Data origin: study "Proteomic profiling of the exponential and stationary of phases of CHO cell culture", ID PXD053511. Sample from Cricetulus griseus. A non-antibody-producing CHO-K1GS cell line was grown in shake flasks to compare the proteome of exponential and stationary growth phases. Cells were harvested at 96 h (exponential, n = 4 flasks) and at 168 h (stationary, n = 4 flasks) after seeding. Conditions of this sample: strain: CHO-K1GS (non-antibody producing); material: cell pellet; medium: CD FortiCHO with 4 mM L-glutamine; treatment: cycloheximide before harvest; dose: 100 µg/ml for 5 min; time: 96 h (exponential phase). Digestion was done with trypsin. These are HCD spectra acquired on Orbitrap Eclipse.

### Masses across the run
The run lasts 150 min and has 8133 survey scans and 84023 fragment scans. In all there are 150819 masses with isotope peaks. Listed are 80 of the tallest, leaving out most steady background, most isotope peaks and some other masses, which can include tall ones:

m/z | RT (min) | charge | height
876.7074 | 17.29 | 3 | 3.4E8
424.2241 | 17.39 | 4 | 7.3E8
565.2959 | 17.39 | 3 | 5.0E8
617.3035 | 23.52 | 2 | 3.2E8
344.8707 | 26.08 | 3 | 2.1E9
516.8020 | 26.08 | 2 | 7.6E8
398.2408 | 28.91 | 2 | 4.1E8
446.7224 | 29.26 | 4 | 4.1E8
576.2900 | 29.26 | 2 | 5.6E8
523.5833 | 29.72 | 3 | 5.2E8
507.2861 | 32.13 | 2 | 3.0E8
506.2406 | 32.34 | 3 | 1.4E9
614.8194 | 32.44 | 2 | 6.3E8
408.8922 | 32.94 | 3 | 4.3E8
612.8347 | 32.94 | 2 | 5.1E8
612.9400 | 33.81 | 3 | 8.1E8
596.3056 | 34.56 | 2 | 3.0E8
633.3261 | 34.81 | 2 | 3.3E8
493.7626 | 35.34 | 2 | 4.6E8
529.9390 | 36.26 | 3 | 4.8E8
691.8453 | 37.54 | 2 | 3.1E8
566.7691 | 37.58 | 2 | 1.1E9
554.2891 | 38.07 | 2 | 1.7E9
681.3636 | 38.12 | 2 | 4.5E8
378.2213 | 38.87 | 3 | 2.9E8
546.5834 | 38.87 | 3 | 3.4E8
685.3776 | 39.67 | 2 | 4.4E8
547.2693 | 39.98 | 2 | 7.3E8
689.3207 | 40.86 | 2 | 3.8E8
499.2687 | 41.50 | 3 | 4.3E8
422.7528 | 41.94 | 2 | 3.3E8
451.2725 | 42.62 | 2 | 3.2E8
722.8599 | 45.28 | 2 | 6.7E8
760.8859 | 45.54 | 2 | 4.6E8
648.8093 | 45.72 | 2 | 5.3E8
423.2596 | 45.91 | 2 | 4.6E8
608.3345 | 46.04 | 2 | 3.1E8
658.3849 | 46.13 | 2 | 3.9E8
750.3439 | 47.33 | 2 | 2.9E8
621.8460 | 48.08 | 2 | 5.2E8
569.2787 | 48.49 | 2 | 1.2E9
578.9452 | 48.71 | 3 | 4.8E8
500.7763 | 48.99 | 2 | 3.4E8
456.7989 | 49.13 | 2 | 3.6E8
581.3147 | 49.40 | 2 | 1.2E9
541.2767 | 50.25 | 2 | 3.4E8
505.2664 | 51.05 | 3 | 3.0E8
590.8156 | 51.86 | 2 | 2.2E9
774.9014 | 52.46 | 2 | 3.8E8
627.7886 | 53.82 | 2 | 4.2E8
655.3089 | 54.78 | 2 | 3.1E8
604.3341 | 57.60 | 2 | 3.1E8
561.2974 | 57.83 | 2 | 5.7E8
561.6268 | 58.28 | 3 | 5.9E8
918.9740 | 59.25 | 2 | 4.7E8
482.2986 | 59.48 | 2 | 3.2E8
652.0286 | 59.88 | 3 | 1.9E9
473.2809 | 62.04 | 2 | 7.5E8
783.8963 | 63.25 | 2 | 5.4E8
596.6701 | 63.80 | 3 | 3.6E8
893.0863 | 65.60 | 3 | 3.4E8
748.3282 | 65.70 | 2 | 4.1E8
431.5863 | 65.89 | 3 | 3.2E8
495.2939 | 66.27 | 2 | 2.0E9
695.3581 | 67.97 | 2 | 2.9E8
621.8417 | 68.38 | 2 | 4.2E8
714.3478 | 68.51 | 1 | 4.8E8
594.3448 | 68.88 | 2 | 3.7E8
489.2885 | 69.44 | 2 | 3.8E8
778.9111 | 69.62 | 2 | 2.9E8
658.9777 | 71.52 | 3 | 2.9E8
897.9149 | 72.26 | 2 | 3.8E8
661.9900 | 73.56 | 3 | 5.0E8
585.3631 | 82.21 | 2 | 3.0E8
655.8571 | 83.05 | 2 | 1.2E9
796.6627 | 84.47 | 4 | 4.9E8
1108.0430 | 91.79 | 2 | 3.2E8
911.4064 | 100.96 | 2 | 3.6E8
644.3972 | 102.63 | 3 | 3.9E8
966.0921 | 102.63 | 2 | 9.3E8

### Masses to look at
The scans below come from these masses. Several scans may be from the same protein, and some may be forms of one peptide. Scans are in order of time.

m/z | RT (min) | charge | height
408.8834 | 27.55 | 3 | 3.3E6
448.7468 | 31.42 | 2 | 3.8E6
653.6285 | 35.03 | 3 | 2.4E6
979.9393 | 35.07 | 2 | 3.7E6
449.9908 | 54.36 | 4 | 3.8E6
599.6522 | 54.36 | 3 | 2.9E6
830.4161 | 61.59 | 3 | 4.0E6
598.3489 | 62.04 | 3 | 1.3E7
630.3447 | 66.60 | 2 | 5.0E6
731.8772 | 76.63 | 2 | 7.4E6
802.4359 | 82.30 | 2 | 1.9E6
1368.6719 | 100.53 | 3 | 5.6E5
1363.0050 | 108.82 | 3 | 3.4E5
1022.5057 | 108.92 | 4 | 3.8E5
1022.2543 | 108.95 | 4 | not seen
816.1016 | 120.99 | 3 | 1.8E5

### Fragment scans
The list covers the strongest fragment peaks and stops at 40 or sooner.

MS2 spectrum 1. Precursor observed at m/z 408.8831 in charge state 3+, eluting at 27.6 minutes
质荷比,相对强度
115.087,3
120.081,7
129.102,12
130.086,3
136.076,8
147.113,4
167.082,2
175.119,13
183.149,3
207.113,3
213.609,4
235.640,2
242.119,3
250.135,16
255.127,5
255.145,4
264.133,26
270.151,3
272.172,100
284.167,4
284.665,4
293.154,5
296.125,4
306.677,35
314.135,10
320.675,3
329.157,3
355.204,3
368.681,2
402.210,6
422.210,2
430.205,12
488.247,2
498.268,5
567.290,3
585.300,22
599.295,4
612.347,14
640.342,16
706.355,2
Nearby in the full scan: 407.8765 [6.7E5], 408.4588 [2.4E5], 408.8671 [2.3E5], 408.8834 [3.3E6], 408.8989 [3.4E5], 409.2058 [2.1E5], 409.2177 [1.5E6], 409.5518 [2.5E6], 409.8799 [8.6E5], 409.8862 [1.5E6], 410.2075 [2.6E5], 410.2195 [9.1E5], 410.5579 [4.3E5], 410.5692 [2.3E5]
Interpretation: GDRTPLPTDPR, probability 99%
Source protein: Peroxidasin (Pxdn, G3HBI1)
Fragment matches: 175.119 y1, 272.172 y2, 488.247 y4, 585.300 y5, 293.154 y5^2, 329.157 b3, 430.205 b4, 264.133 b5^2, 640.342 b6, 320.675 b6^2, 255.145 y2-17, 567.290 y5-18, 255.127 b5-18^2, 402.210 a4, 612.347 a6, 296.125 int(PTD-18), 314.135 int(PTD)

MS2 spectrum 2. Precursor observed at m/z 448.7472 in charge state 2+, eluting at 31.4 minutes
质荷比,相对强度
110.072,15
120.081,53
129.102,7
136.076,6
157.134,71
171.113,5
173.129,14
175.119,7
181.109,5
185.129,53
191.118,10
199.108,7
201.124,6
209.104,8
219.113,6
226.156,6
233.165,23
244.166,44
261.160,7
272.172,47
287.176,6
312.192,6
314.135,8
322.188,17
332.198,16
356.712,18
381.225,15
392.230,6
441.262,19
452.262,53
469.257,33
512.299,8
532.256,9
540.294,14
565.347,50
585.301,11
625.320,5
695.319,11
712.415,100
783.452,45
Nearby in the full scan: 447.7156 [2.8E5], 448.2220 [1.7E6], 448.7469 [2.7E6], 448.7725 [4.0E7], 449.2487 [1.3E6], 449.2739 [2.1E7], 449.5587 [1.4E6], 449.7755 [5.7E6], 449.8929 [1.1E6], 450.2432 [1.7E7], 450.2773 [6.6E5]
Against scan 1, this peptide measures about 328.15 Da lighter. The peaks in common include that scan's y1, y2 and y5. Shifted by that mass: scan 1's b6 to 312.192 (b3 here).
Interpretation: TPLPTDPR, probability 90%
Source protein: Peroxidasin (Pxdn, G3HBI1)
Fragment matches: 175.119 y1, 272.172 y2, 585.301 y5, 199.108 b2, 312.192 b3, 625.320 b6, 171.113 a2
Looks chimeric with: LAFIAHPK/2 at m/z 448.77, with 185.129 b2, 244.166 y2, 332.198 b3, 381.225 y3, 452.262 y4, 565.347 y5, 712.415 y6, 783.452 y7

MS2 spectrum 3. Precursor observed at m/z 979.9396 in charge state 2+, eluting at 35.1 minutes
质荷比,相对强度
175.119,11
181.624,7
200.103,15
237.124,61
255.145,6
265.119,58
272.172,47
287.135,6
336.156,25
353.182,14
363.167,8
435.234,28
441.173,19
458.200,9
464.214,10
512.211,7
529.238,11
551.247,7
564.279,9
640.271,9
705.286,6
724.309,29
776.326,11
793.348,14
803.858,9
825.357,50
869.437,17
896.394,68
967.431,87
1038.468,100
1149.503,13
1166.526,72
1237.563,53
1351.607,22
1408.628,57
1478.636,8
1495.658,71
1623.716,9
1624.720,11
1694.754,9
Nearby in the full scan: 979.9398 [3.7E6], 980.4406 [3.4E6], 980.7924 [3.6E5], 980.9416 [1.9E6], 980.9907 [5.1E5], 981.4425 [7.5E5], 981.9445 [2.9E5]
Interpretation: TYAQSGNAQAAATC[Carbamidomethyl]EYPR, probability 99%
Source protein: Peroxidasin (Pxdn, G3HBI1)
Fragment matches: 175.119 y1, 272.172 y2, 435.234 y3, 564.279 y4, 724.309 y5, 825.357 y6, 896.394 y7, 967.431 y8, 1038.468 y9, 1166.526 y10, 1237.563 y11, 1351.607 y12, 1408.628 y13, 1495.658 y14, 1623.716 y15, 1694.754 y16, 265.119 b2, 336.156 b3, 464.214 b4, 551.247 b5, 793.348 b8, 255.145 y2-17, 1149.503 y10-17, 1478.636 y14-17, 705.286 b7-17, 776.326 b8-17, 237.124 a2, 200.103 int(AQ), 287.135 int(AQS), 363.167 int(YAQ), 1624.720 y15 13C

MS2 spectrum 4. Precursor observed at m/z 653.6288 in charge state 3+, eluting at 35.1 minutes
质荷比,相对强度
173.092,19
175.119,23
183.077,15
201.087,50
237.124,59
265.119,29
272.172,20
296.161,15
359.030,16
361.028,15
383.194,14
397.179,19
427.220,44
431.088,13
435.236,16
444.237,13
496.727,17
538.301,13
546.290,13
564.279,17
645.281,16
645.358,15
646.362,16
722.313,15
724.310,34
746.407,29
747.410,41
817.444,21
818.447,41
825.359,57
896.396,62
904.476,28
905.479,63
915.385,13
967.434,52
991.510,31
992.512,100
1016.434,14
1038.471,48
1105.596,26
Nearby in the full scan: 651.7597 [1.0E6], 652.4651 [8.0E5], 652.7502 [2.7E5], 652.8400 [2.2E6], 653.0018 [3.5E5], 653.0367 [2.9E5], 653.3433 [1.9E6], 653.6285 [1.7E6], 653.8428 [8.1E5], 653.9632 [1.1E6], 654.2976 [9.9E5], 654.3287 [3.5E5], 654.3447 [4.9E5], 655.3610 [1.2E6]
The same neutral mass as scan 3, in a different charge state and at about the same time. Recurring here: that scan's y2, y3, y4, y5, y6, y7, y8 and y9.
Interpretation: TYAQSGNAQAAATC[Carbamidomethyl]EYPR, probability 99%
Source protein: Peroxidasin (Pxdn, G3HBI1)
Fragment matches: 175.119 y1, 272.172 y2, 435.236 y3, 564.279 y4, 724.310 y5, 825.359 y6, 896.396 y7, 967.434 y8, 1038.471 y9, 265.119 b2, 722.313 b7, 237.124 a2
Looks chimeric with: EALSSATVQAAEK/2 at m/z 652.84, with 201.087 b2, 546.290 y5, 645.358 y6, 746.407 y7, 817.444 y8, 904.476 y9, 991.510 y10

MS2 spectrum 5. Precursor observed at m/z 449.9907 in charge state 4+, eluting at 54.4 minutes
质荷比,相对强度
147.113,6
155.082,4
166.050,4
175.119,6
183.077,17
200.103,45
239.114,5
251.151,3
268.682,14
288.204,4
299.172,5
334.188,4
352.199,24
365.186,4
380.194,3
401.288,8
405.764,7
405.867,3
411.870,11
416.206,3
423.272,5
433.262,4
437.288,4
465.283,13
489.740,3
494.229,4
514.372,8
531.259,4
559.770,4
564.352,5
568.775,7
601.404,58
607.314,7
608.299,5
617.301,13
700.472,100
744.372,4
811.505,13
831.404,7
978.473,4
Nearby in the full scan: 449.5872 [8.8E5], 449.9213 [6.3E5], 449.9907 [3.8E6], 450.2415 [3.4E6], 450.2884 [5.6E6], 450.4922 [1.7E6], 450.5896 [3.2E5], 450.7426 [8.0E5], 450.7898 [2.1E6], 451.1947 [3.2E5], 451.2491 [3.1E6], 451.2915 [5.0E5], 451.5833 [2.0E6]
Interpretation: ITHLVPGTFSHLESMK, probability 99%
Source protein: Peroxidasin (Pxdn, G3HBI1)
Fragment matches: 147.113 y1, 365.186 y3, 494.229 y4, 607.314 y5, 744.372 y6, 831.404 y7, 416.206 y7^2, 978.473 y8, 489.740 y8^2, 568.775 y10^2, 617.301 y11^2, 411.870 y11^3, 352.199 b3, 465.283 b4, 564.352 b5, 531.259 y9-18^2, 559.770 y10-18^2, 608.299 y11-18^2, 334.188 b3-18, 437.288 a4, 380.194 int(HLE)
Looks chimeric with: AQVSLLIR/2 at m/z 450.29, with 175.119 y1, 200.103 b2, 288.204 y2, 299.172 b3, 401.288 y3, 514.372 y4, 601.404 y5, 700.472 y6

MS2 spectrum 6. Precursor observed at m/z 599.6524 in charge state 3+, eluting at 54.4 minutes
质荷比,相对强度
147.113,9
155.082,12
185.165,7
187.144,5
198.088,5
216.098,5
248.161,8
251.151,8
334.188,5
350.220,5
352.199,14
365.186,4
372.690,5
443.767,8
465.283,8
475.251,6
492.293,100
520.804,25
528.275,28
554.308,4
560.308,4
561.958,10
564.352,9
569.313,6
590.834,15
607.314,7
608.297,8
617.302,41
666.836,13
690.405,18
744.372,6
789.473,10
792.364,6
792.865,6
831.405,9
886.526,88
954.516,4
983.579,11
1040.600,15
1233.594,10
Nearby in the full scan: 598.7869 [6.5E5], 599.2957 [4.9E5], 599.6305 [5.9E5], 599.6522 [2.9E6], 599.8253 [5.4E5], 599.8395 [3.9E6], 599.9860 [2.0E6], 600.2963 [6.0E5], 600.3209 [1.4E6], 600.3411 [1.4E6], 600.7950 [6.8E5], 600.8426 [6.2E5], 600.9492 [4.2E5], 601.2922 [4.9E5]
Same neutral mass as scan 5, at another charge and at about the same time. Recurring here: scan 5's b4, b5, y1, y3, y5, y6, y7 and y11^2.
Interpretation: ITHLVPGTFSHLESMK, probability 99%
Source protein: Peroxidasin (Pxdn, G3HBI1)
Fragment matches: 147.113 y1, 365.186 y3, 607.314 y5, 744.372 y6, 372.690 y6^2, 831.405 y7, 1233.594 y11, 617.302 y11^2, 666.836 y12^2, 528.275 y14^3, 561.958 y15^3, 352.199 b3, 465.283 b4, 564.352 b5, 608.297 y11-18^2, 334.188 b3-18, 187.144 a2, 350.220 int(HLV)

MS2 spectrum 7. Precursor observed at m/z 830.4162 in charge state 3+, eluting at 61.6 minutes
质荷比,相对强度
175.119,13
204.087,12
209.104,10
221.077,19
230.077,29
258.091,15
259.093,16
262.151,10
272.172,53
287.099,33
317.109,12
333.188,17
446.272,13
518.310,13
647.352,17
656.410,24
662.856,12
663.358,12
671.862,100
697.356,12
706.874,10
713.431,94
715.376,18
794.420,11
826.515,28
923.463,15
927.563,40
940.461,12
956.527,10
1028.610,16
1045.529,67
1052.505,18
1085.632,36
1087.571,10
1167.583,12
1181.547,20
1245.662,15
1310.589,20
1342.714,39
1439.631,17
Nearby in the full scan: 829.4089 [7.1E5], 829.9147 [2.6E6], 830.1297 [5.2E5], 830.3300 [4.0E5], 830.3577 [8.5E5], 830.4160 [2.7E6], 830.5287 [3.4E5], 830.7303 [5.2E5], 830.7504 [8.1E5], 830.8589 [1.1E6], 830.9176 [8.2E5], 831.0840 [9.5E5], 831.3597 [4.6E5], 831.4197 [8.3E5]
Interpretation: GNDIPLALESTNTEKEASLEETK, probability 60%
Source protein: E3 ubiquitin-protein ligase HUWE1 (Huwe1, A0A9J7GK51), if the peptide is right
Fragment matches: 940.461 y17^2, 1045.529 y19^2, 287.099 b3, 663.358 b7-18
Looks chimeric with: NDSPC[Carbamidomethyl]GTTIGPILASR/2 at m/z 829.91, with 175.119 y1, 230.077 b2, 262.151 y2, 317.109 b3, 333.188 y3, 446.272 y4, 656.410 y6, 713.431 y7, 826.515 y8, 927.563 y9, 1028.610 y10, 1085.632 y11, 1245.662 y12, 1342.714 y13

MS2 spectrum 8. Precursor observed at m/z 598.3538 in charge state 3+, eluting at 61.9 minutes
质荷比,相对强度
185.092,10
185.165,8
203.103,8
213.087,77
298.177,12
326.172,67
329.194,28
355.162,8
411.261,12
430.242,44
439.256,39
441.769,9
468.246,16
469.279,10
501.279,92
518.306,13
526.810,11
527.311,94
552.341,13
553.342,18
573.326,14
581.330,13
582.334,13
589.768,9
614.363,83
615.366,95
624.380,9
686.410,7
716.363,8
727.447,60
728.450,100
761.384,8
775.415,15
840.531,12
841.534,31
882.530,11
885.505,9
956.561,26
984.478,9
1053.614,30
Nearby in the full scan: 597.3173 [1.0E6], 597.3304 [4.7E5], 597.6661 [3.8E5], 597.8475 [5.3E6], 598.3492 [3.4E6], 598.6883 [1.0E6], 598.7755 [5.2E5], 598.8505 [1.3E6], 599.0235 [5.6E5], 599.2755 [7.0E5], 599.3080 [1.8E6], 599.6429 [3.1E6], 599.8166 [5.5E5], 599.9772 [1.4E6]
Interpretation: TTPVKPSSLPVIPDTIK, probability 90%
Source protein: E3 ubiquitin-protein ligase HUWE1 (Huwe1, A0A9J7GK51)
Fragment matches: 573.326 y5, 686.410 y6, 882.530 y8, 441.769 y8^2, 203.103 b2, 185.092 b2-18

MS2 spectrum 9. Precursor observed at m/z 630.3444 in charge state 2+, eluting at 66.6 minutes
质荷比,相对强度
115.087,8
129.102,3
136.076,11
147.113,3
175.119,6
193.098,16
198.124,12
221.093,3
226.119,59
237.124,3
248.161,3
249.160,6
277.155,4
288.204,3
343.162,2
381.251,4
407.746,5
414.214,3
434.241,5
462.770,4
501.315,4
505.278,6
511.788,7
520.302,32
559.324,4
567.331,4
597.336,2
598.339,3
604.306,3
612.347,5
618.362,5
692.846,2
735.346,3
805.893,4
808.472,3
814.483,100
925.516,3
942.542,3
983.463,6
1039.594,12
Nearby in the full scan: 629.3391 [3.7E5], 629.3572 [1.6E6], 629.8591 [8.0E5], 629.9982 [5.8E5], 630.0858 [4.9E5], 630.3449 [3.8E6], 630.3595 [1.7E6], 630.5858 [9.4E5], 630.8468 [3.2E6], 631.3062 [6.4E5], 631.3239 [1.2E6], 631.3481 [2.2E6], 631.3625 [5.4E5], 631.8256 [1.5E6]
Interpretation: GYPQPVIAWTK, probability 99%
Source protein: Peroxidasin (Pxdn, G3HBI1)
Fragment matches: 147.113 y1, 248.161 y2, 434.241 y3, 505.278 y4, 618.362 y5, 814.483 y7, 407.746 y7^2, 942.542 y8, 1039.594 y9, 520.302 y9^2, 221.093 b2, 129.102 y1-18, 925.516 y8-17, 462.770 y8-18^2, 511.788 y9-17^2, 193.098 a2, 198.124 int(PQ-28), 226.119 int(PQ), 381.251 int(PVIA), 567.331 int(PVIAW), 136.076 Y immonium

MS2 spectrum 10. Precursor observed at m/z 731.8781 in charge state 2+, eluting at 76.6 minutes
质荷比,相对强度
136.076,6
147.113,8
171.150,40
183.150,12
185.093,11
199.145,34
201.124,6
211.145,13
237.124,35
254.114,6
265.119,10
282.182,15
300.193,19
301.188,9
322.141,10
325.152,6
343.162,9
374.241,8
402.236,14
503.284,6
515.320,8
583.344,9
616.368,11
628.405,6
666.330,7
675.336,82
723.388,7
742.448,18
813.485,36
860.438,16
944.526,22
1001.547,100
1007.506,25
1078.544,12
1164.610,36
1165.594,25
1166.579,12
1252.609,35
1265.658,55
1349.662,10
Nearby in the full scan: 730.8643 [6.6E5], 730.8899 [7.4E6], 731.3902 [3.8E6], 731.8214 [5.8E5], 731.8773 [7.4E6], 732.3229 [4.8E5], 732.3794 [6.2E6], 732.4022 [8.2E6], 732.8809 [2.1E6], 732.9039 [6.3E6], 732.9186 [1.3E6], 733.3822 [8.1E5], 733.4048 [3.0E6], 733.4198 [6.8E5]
Interpretation: IPSSAFEDLENLK, probability 99%
Source protein: Peroxidasin (Pxdn, G3HBI1)
Fragment matches: 147.113 y1, 374.241 y3, 503.284 y4, 616.368 y5, 860.438 y7, 1007.506 y8, 1078.544 y9, 1252.609 y11, 1349.662 y12, 675.336 y12^2, 211.145 b2, 666.330 y12-18^2, 183.150 a2, 343.162 int(PSSA)
Looks chimeric with: VVTYGMANLLTGPK/2 at m/z 732.40, with 199.145 b2, 300.193 b3, 301.188 y3, 402.236 y4, 515.320 y5, 628.405 y6, 742.448 y7, 813.485 y8, 944.526 y9, 1001.547 y10, 1164.610 y11, 1265.658 y12

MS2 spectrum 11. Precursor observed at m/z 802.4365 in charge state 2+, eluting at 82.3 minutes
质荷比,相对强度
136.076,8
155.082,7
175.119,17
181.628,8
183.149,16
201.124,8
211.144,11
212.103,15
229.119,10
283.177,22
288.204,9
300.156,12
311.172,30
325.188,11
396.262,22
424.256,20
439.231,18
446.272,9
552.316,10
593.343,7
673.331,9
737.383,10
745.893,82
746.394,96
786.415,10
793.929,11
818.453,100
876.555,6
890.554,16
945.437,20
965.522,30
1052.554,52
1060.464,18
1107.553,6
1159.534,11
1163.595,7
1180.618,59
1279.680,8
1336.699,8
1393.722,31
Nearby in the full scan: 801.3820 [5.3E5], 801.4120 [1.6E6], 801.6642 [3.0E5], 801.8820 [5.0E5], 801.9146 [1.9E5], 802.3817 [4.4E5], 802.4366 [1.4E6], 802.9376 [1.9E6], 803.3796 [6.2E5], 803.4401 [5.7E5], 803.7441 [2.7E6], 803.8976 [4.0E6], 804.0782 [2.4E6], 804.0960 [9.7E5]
Interpretation: LPGGVQSFPQFSALR, probability 99%
Source protein: E3 ubiquitin-protein ligase HUWE1 (Huwe1, A0A9J7GK51)
Fragment matches: 175.119 y1, 288.204 y2, 446.272 y4, 593.343 y5, 818.453 y7, 965.522 y8, 1052.554 y9, 1180.618 y10, 1279.680 y11, 1336.699 y12, 1393.722 y13, 745.893 y14^2, 211.144 b2, 325.188 b4, 424.256 b5, 552.316 b6, 786.415 b8, 1163.595 y10-17, 737.383 y14-17^2, 183.149 a2, 396.262 a5, 793.929 p-17^2, 155.082 int(PG), 212.103 int(PGG), 311.172 int(PGGV), 439.231 int(PGGVQ), 746.394 y14^2 13C

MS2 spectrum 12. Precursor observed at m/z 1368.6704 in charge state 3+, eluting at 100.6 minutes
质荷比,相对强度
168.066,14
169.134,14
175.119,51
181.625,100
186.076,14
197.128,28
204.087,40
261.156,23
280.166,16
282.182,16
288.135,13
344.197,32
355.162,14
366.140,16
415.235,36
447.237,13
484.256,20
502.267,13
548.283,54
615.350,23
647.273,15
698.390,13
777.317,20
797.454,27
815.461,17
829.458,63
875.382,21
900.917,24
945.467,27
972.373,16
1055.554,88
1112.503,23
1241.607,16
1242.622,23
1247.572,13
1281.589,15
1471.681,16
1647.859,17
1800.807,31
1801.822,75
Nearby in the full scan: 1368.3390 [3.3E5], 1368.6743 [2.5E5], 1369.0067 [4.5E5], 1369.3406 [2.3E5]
Interpretation: VTPVFASIPSDM[Oxidation]TVEVGTNVQLPC[Carbamidomethyl]SSQGEPEPAITWNK isolated at M+2, probability 50% or VTPVFASIP[Oxidation]SDMTVEVGTNVQLPC[Carbamidomethyl]SSQGEPEPAITWNK isolated at M+2, probability 10%
Source protein: Peroxidasin (Pxdn, G3HBI1), if the peptide is right
Fragment matches for the first candidate: 261.156 y2, 447.237 y3, 548.283 y4, 829.458 y7, 415.235 y7^2, 1055.554 y9, 1241.607 y11, 900.917 y16^2, 615.350 b6, 815.461 b8, 280.166 b3-18, 797.454 b8-18, 282.182 int(PAI), 344.197 int(PVF), 502.267 int(PVFAS), 647.273 int(PSDM[Oxidation]TV)

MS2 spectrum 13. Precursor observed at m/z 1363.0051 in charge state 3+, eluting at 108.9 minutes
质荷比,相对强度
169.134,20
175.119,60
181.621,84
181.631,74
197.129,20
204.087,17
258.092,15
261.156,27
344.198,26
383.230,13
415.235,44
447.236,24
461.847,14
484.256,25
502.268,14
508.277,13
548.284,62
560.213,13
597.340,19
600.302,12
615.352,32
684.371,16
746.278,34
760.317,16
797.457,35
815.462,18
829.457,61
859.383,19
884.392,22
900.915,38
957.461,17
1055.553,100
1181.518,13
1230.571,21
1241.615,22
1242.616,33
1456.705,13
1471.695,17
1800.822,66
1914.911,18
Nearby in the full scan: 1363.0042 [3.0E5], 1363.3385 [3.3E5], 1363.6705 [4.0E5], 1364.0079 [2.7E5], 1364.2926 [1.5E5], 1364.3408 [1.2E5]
Interpretation: VTPVFASIPSDMTVEVGTNVQLPC[Carbamidomethyl]SSQGEPEPAITWNK isolated at M+1, probability 90%
Source protein: Peroxidasin (Pxdn, G3HBI1)
Fragment matches: 261.156 y2, 447.236 y3, 548.284 y4, 829.457 y7, 415.235 y7^2, 1055.553 y9, 1241.615 y11, 1456.705 y13, 1800.822 y16, 900.915 y16^2, 957.461 y17^2, 615.352 b6, 815.462 b8, 597.340 b6-18, 684.371 b7-18, 797.457 b8-18, 169.134 int(PV-28), 197.129 int(PV), 258.092 int(PC[Carbamidomethyl]), 344.198 int(PVF), 383.230 int(PAIT), 502.268 int(PVFAS), 508.277 int(PEPAI), 560.213 int(PC[Carbamidomethyl]SSQ), 1242.616 y11 13C

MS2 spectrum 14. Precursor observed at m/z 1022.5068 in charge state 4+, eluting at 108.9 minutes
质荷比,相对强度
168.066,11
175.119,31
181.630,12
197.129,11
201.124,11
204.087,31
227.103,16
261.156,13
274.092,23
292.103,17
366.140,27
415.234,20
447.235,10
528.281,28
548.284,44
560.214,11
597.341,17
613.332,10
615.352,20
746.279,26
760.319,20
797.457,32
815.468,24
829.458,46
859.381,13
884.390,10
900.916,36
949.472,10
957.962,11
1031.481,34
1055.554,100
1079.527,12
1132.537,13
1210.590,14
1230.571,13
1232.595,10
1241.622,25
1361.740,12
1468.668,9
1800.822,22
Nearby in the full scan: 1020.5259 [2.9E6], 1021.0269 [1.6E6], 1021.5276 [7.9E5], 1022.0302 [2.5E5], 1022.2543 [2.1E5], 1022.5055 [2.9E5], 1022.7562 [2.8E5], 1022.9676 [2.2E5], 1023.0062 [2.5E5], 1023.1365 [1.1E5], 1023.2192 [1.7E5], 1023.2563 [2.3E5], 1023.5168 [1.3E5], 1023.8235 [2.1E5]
Interpretation: VTPVFASIPSDMTVEVGTNVQLPC[Carbamidomethyl]SSQGEPEPAITWNK isolated at M+1, probability 90%
Source protein: Peroxidasin (Pxdn, G3HBI1)
Fragment matches: 261.156 y2, 447.235 y3, 548.284 y4, 829.458 y7, 415.234 y7^2, 1055.554 y9, 528.281 y9^2, 1241.622 y11, 1800.822 y16, 900.916 y16^2, 201.124 b2, 615.352 b6, 815.468 b8, 597.341 b6-18, 797.457 b8-18, 197.129 int(PV), 227.103 int(EP), 560.214 int(PC[Carbamidomethyl]SSQ)

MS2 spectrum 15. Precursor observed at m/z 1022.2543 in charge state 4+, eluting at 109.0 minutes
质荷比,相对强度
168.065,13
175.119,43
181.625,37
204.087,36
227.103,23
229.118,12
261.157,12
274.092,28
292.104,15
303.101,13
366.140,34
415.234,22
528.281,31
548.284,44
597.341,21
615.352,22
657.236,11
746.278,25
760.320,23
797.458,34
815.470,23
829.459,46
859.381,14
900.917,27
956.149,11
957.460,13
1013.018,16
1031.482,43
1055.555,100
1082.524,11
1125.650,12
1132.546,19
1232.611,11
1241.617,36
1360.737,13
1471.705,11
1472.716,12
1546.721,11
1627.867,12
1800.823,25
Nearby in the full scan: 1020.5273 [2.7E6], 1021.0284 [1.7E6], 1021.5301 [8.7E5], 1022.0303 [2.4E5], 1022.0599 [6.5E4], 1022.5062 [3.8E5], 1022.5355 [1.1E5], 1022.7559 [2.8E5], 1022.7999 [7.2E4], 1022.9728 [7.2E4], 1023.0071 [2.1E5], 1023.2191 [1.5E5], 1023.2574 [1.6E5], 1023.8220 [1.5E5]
Interpretation: VTPVFASIPSDMTVEVGTNVQLPC[Carbamidomethyl]SSQGEPEPAITWNK, probability 60%
Source protein: Peroxidasin (Pxdn, G3HBI1), if the peptide is right
Fragment matches: 261.157 y2, 548.284 y4, 829.459 y7, 415.234 y7^2, 1055.555 y9, 528.281 y9^2, 1241.617 y11, 1800.823 y16, 900.917 y16^2, 957.460 y17^2, 615.352 b6, 815.470 b8, 597.341 b6-18, 797.458 b8-18, 227.103 int(EP), 229.118 int(VE)

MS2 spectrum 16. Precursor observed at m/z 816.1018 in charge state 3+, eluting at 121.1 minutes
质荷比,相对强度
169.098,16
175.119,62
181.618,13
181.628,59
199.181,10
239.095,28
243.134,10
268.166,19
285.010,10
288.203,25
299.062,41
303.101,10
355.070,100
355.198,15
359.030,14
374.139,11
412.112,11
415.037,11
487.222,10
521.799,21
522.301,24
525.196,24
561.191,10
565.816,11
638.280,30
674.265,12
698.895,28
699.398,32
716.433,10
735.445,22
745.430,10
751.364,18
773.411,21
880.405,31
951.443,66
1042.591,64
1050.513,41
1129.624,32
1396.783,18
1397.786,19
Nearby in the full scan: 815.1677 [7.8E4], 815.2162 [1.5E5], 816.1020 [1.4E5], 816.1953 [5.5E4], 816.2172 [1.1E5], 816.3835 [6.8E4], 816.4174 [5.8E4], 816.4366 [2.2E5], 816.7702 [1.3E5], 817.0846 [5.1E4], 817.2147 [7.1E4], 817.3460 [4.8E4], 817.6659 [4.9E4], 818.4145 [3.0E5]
Interpretation: C[Pyro-carbamidomethyl]MHLLLEAVPAVSPQTSILDLR, probability 70%
Source protein: Peroxidasin (Pxdn, G3HBI1), if the peptide is right
Fragment matches: 175.119 y1, 288.203 y2, 716.433 y6, 1042.591 y9, 521.799 y9^2, 1129.624 y10, 1396.783 y13, 698.895 y13^2, 412.112 b3, 525.196 b4, 638.280 b5, 751.364 b6, 880.405 b7, 951.443 b8, 1050.513 b9, 169.098 int(PA), 243.134 int(LE), 268.166 int(AVP), 355.198 int(PAVS), 522.301 y9^2 13C, 699.398 y13^2 13C, 1397.786 y13 13C

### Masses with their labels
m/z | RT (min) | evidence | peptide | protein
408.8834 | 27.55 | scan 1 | GDRTPLPTDPR | Pxdn
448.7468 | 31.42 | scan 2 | TPLPTDPR | Pxdn
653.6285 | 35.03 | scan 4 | TYAQSGNAQAAATC[Carbamidomethyl]EYPR | Pxdn
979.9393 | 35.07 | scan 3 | TYAQSGNAQAAATC[Carbamidomethyl]EYPR | Pxdn
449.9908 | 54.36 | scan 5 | ITHLVPGTFSHLESMK | Pxdn
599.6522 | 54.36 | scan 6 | ITHLVPGTFSHLESMK | Pxdn
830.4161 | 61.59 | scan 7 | GNDIPLALESTNTEKEASLEETK (uncertain) | Huwe1, if the peptide is right
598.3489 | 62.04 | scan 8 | TTPVKPSSLPVIPDTIK | Huwe1
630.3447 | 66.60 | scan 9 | GYPQPVIAWTK | Pxdn
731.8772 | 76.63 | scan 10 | IPSSAFEDLENLK | Pxdn
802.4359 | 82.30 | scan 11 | LPGGVQSFPQFSALR | Huwe1
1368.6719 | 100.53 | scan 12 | VTPVFASIPSDM[Oxidation]TVEVGTNVQLPC[Carbamidomethyl]SSQGEPEPAITWNK isolated at M+2 (only a guess) | Pxdn, if the peptide is right
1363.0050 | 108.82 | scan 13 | VTPVFASIPSDMTVEVGTNVQLPC[Carbamidomethyl]SSQGEPEPAITWNK isolated at M+1 | Pxdn
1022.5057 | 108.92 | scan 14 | VTPVFASIPSDMTVEVGTNVQLPC[Carbamidomethyl]SSQGEPEPAITWNK isolated at M+1 | Pxdn
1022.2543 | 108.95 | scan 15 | VTPVFASIPSDMTVEVGTNVQLPC[Carbamidomethyl]SSQGEPEPAITWNK (uncertain) | Pxdn, if the peptide is right
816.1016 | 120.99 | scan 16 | C[Pyro-carbamidomethyl]MHLLLEAVPAVSPQTSILDLR (uncertain) | Pxdn, if the peptide is right

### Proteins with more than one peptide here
- Scans 1, 2, 3, 4, 5, 6, 9, 10, 13 and 14: 7 peptides of Peroxidasin (Pxdn, G3HBI1). These scans cover residues 98-110, 167-182, 206-223, 375-385, 455-465 and 520-557 of its 1475 residues. Scans 12, 15 and 16 may belong here too.
- Scans 8 and 11: 2 peptides of E3 ubiquitin-protein ligase HUWE1 (Huwe1, A0A9J7GK51). These scans cover residues 1294-1308 and 1995-2011 of its 4447 residues. Scan 7 may belong here too.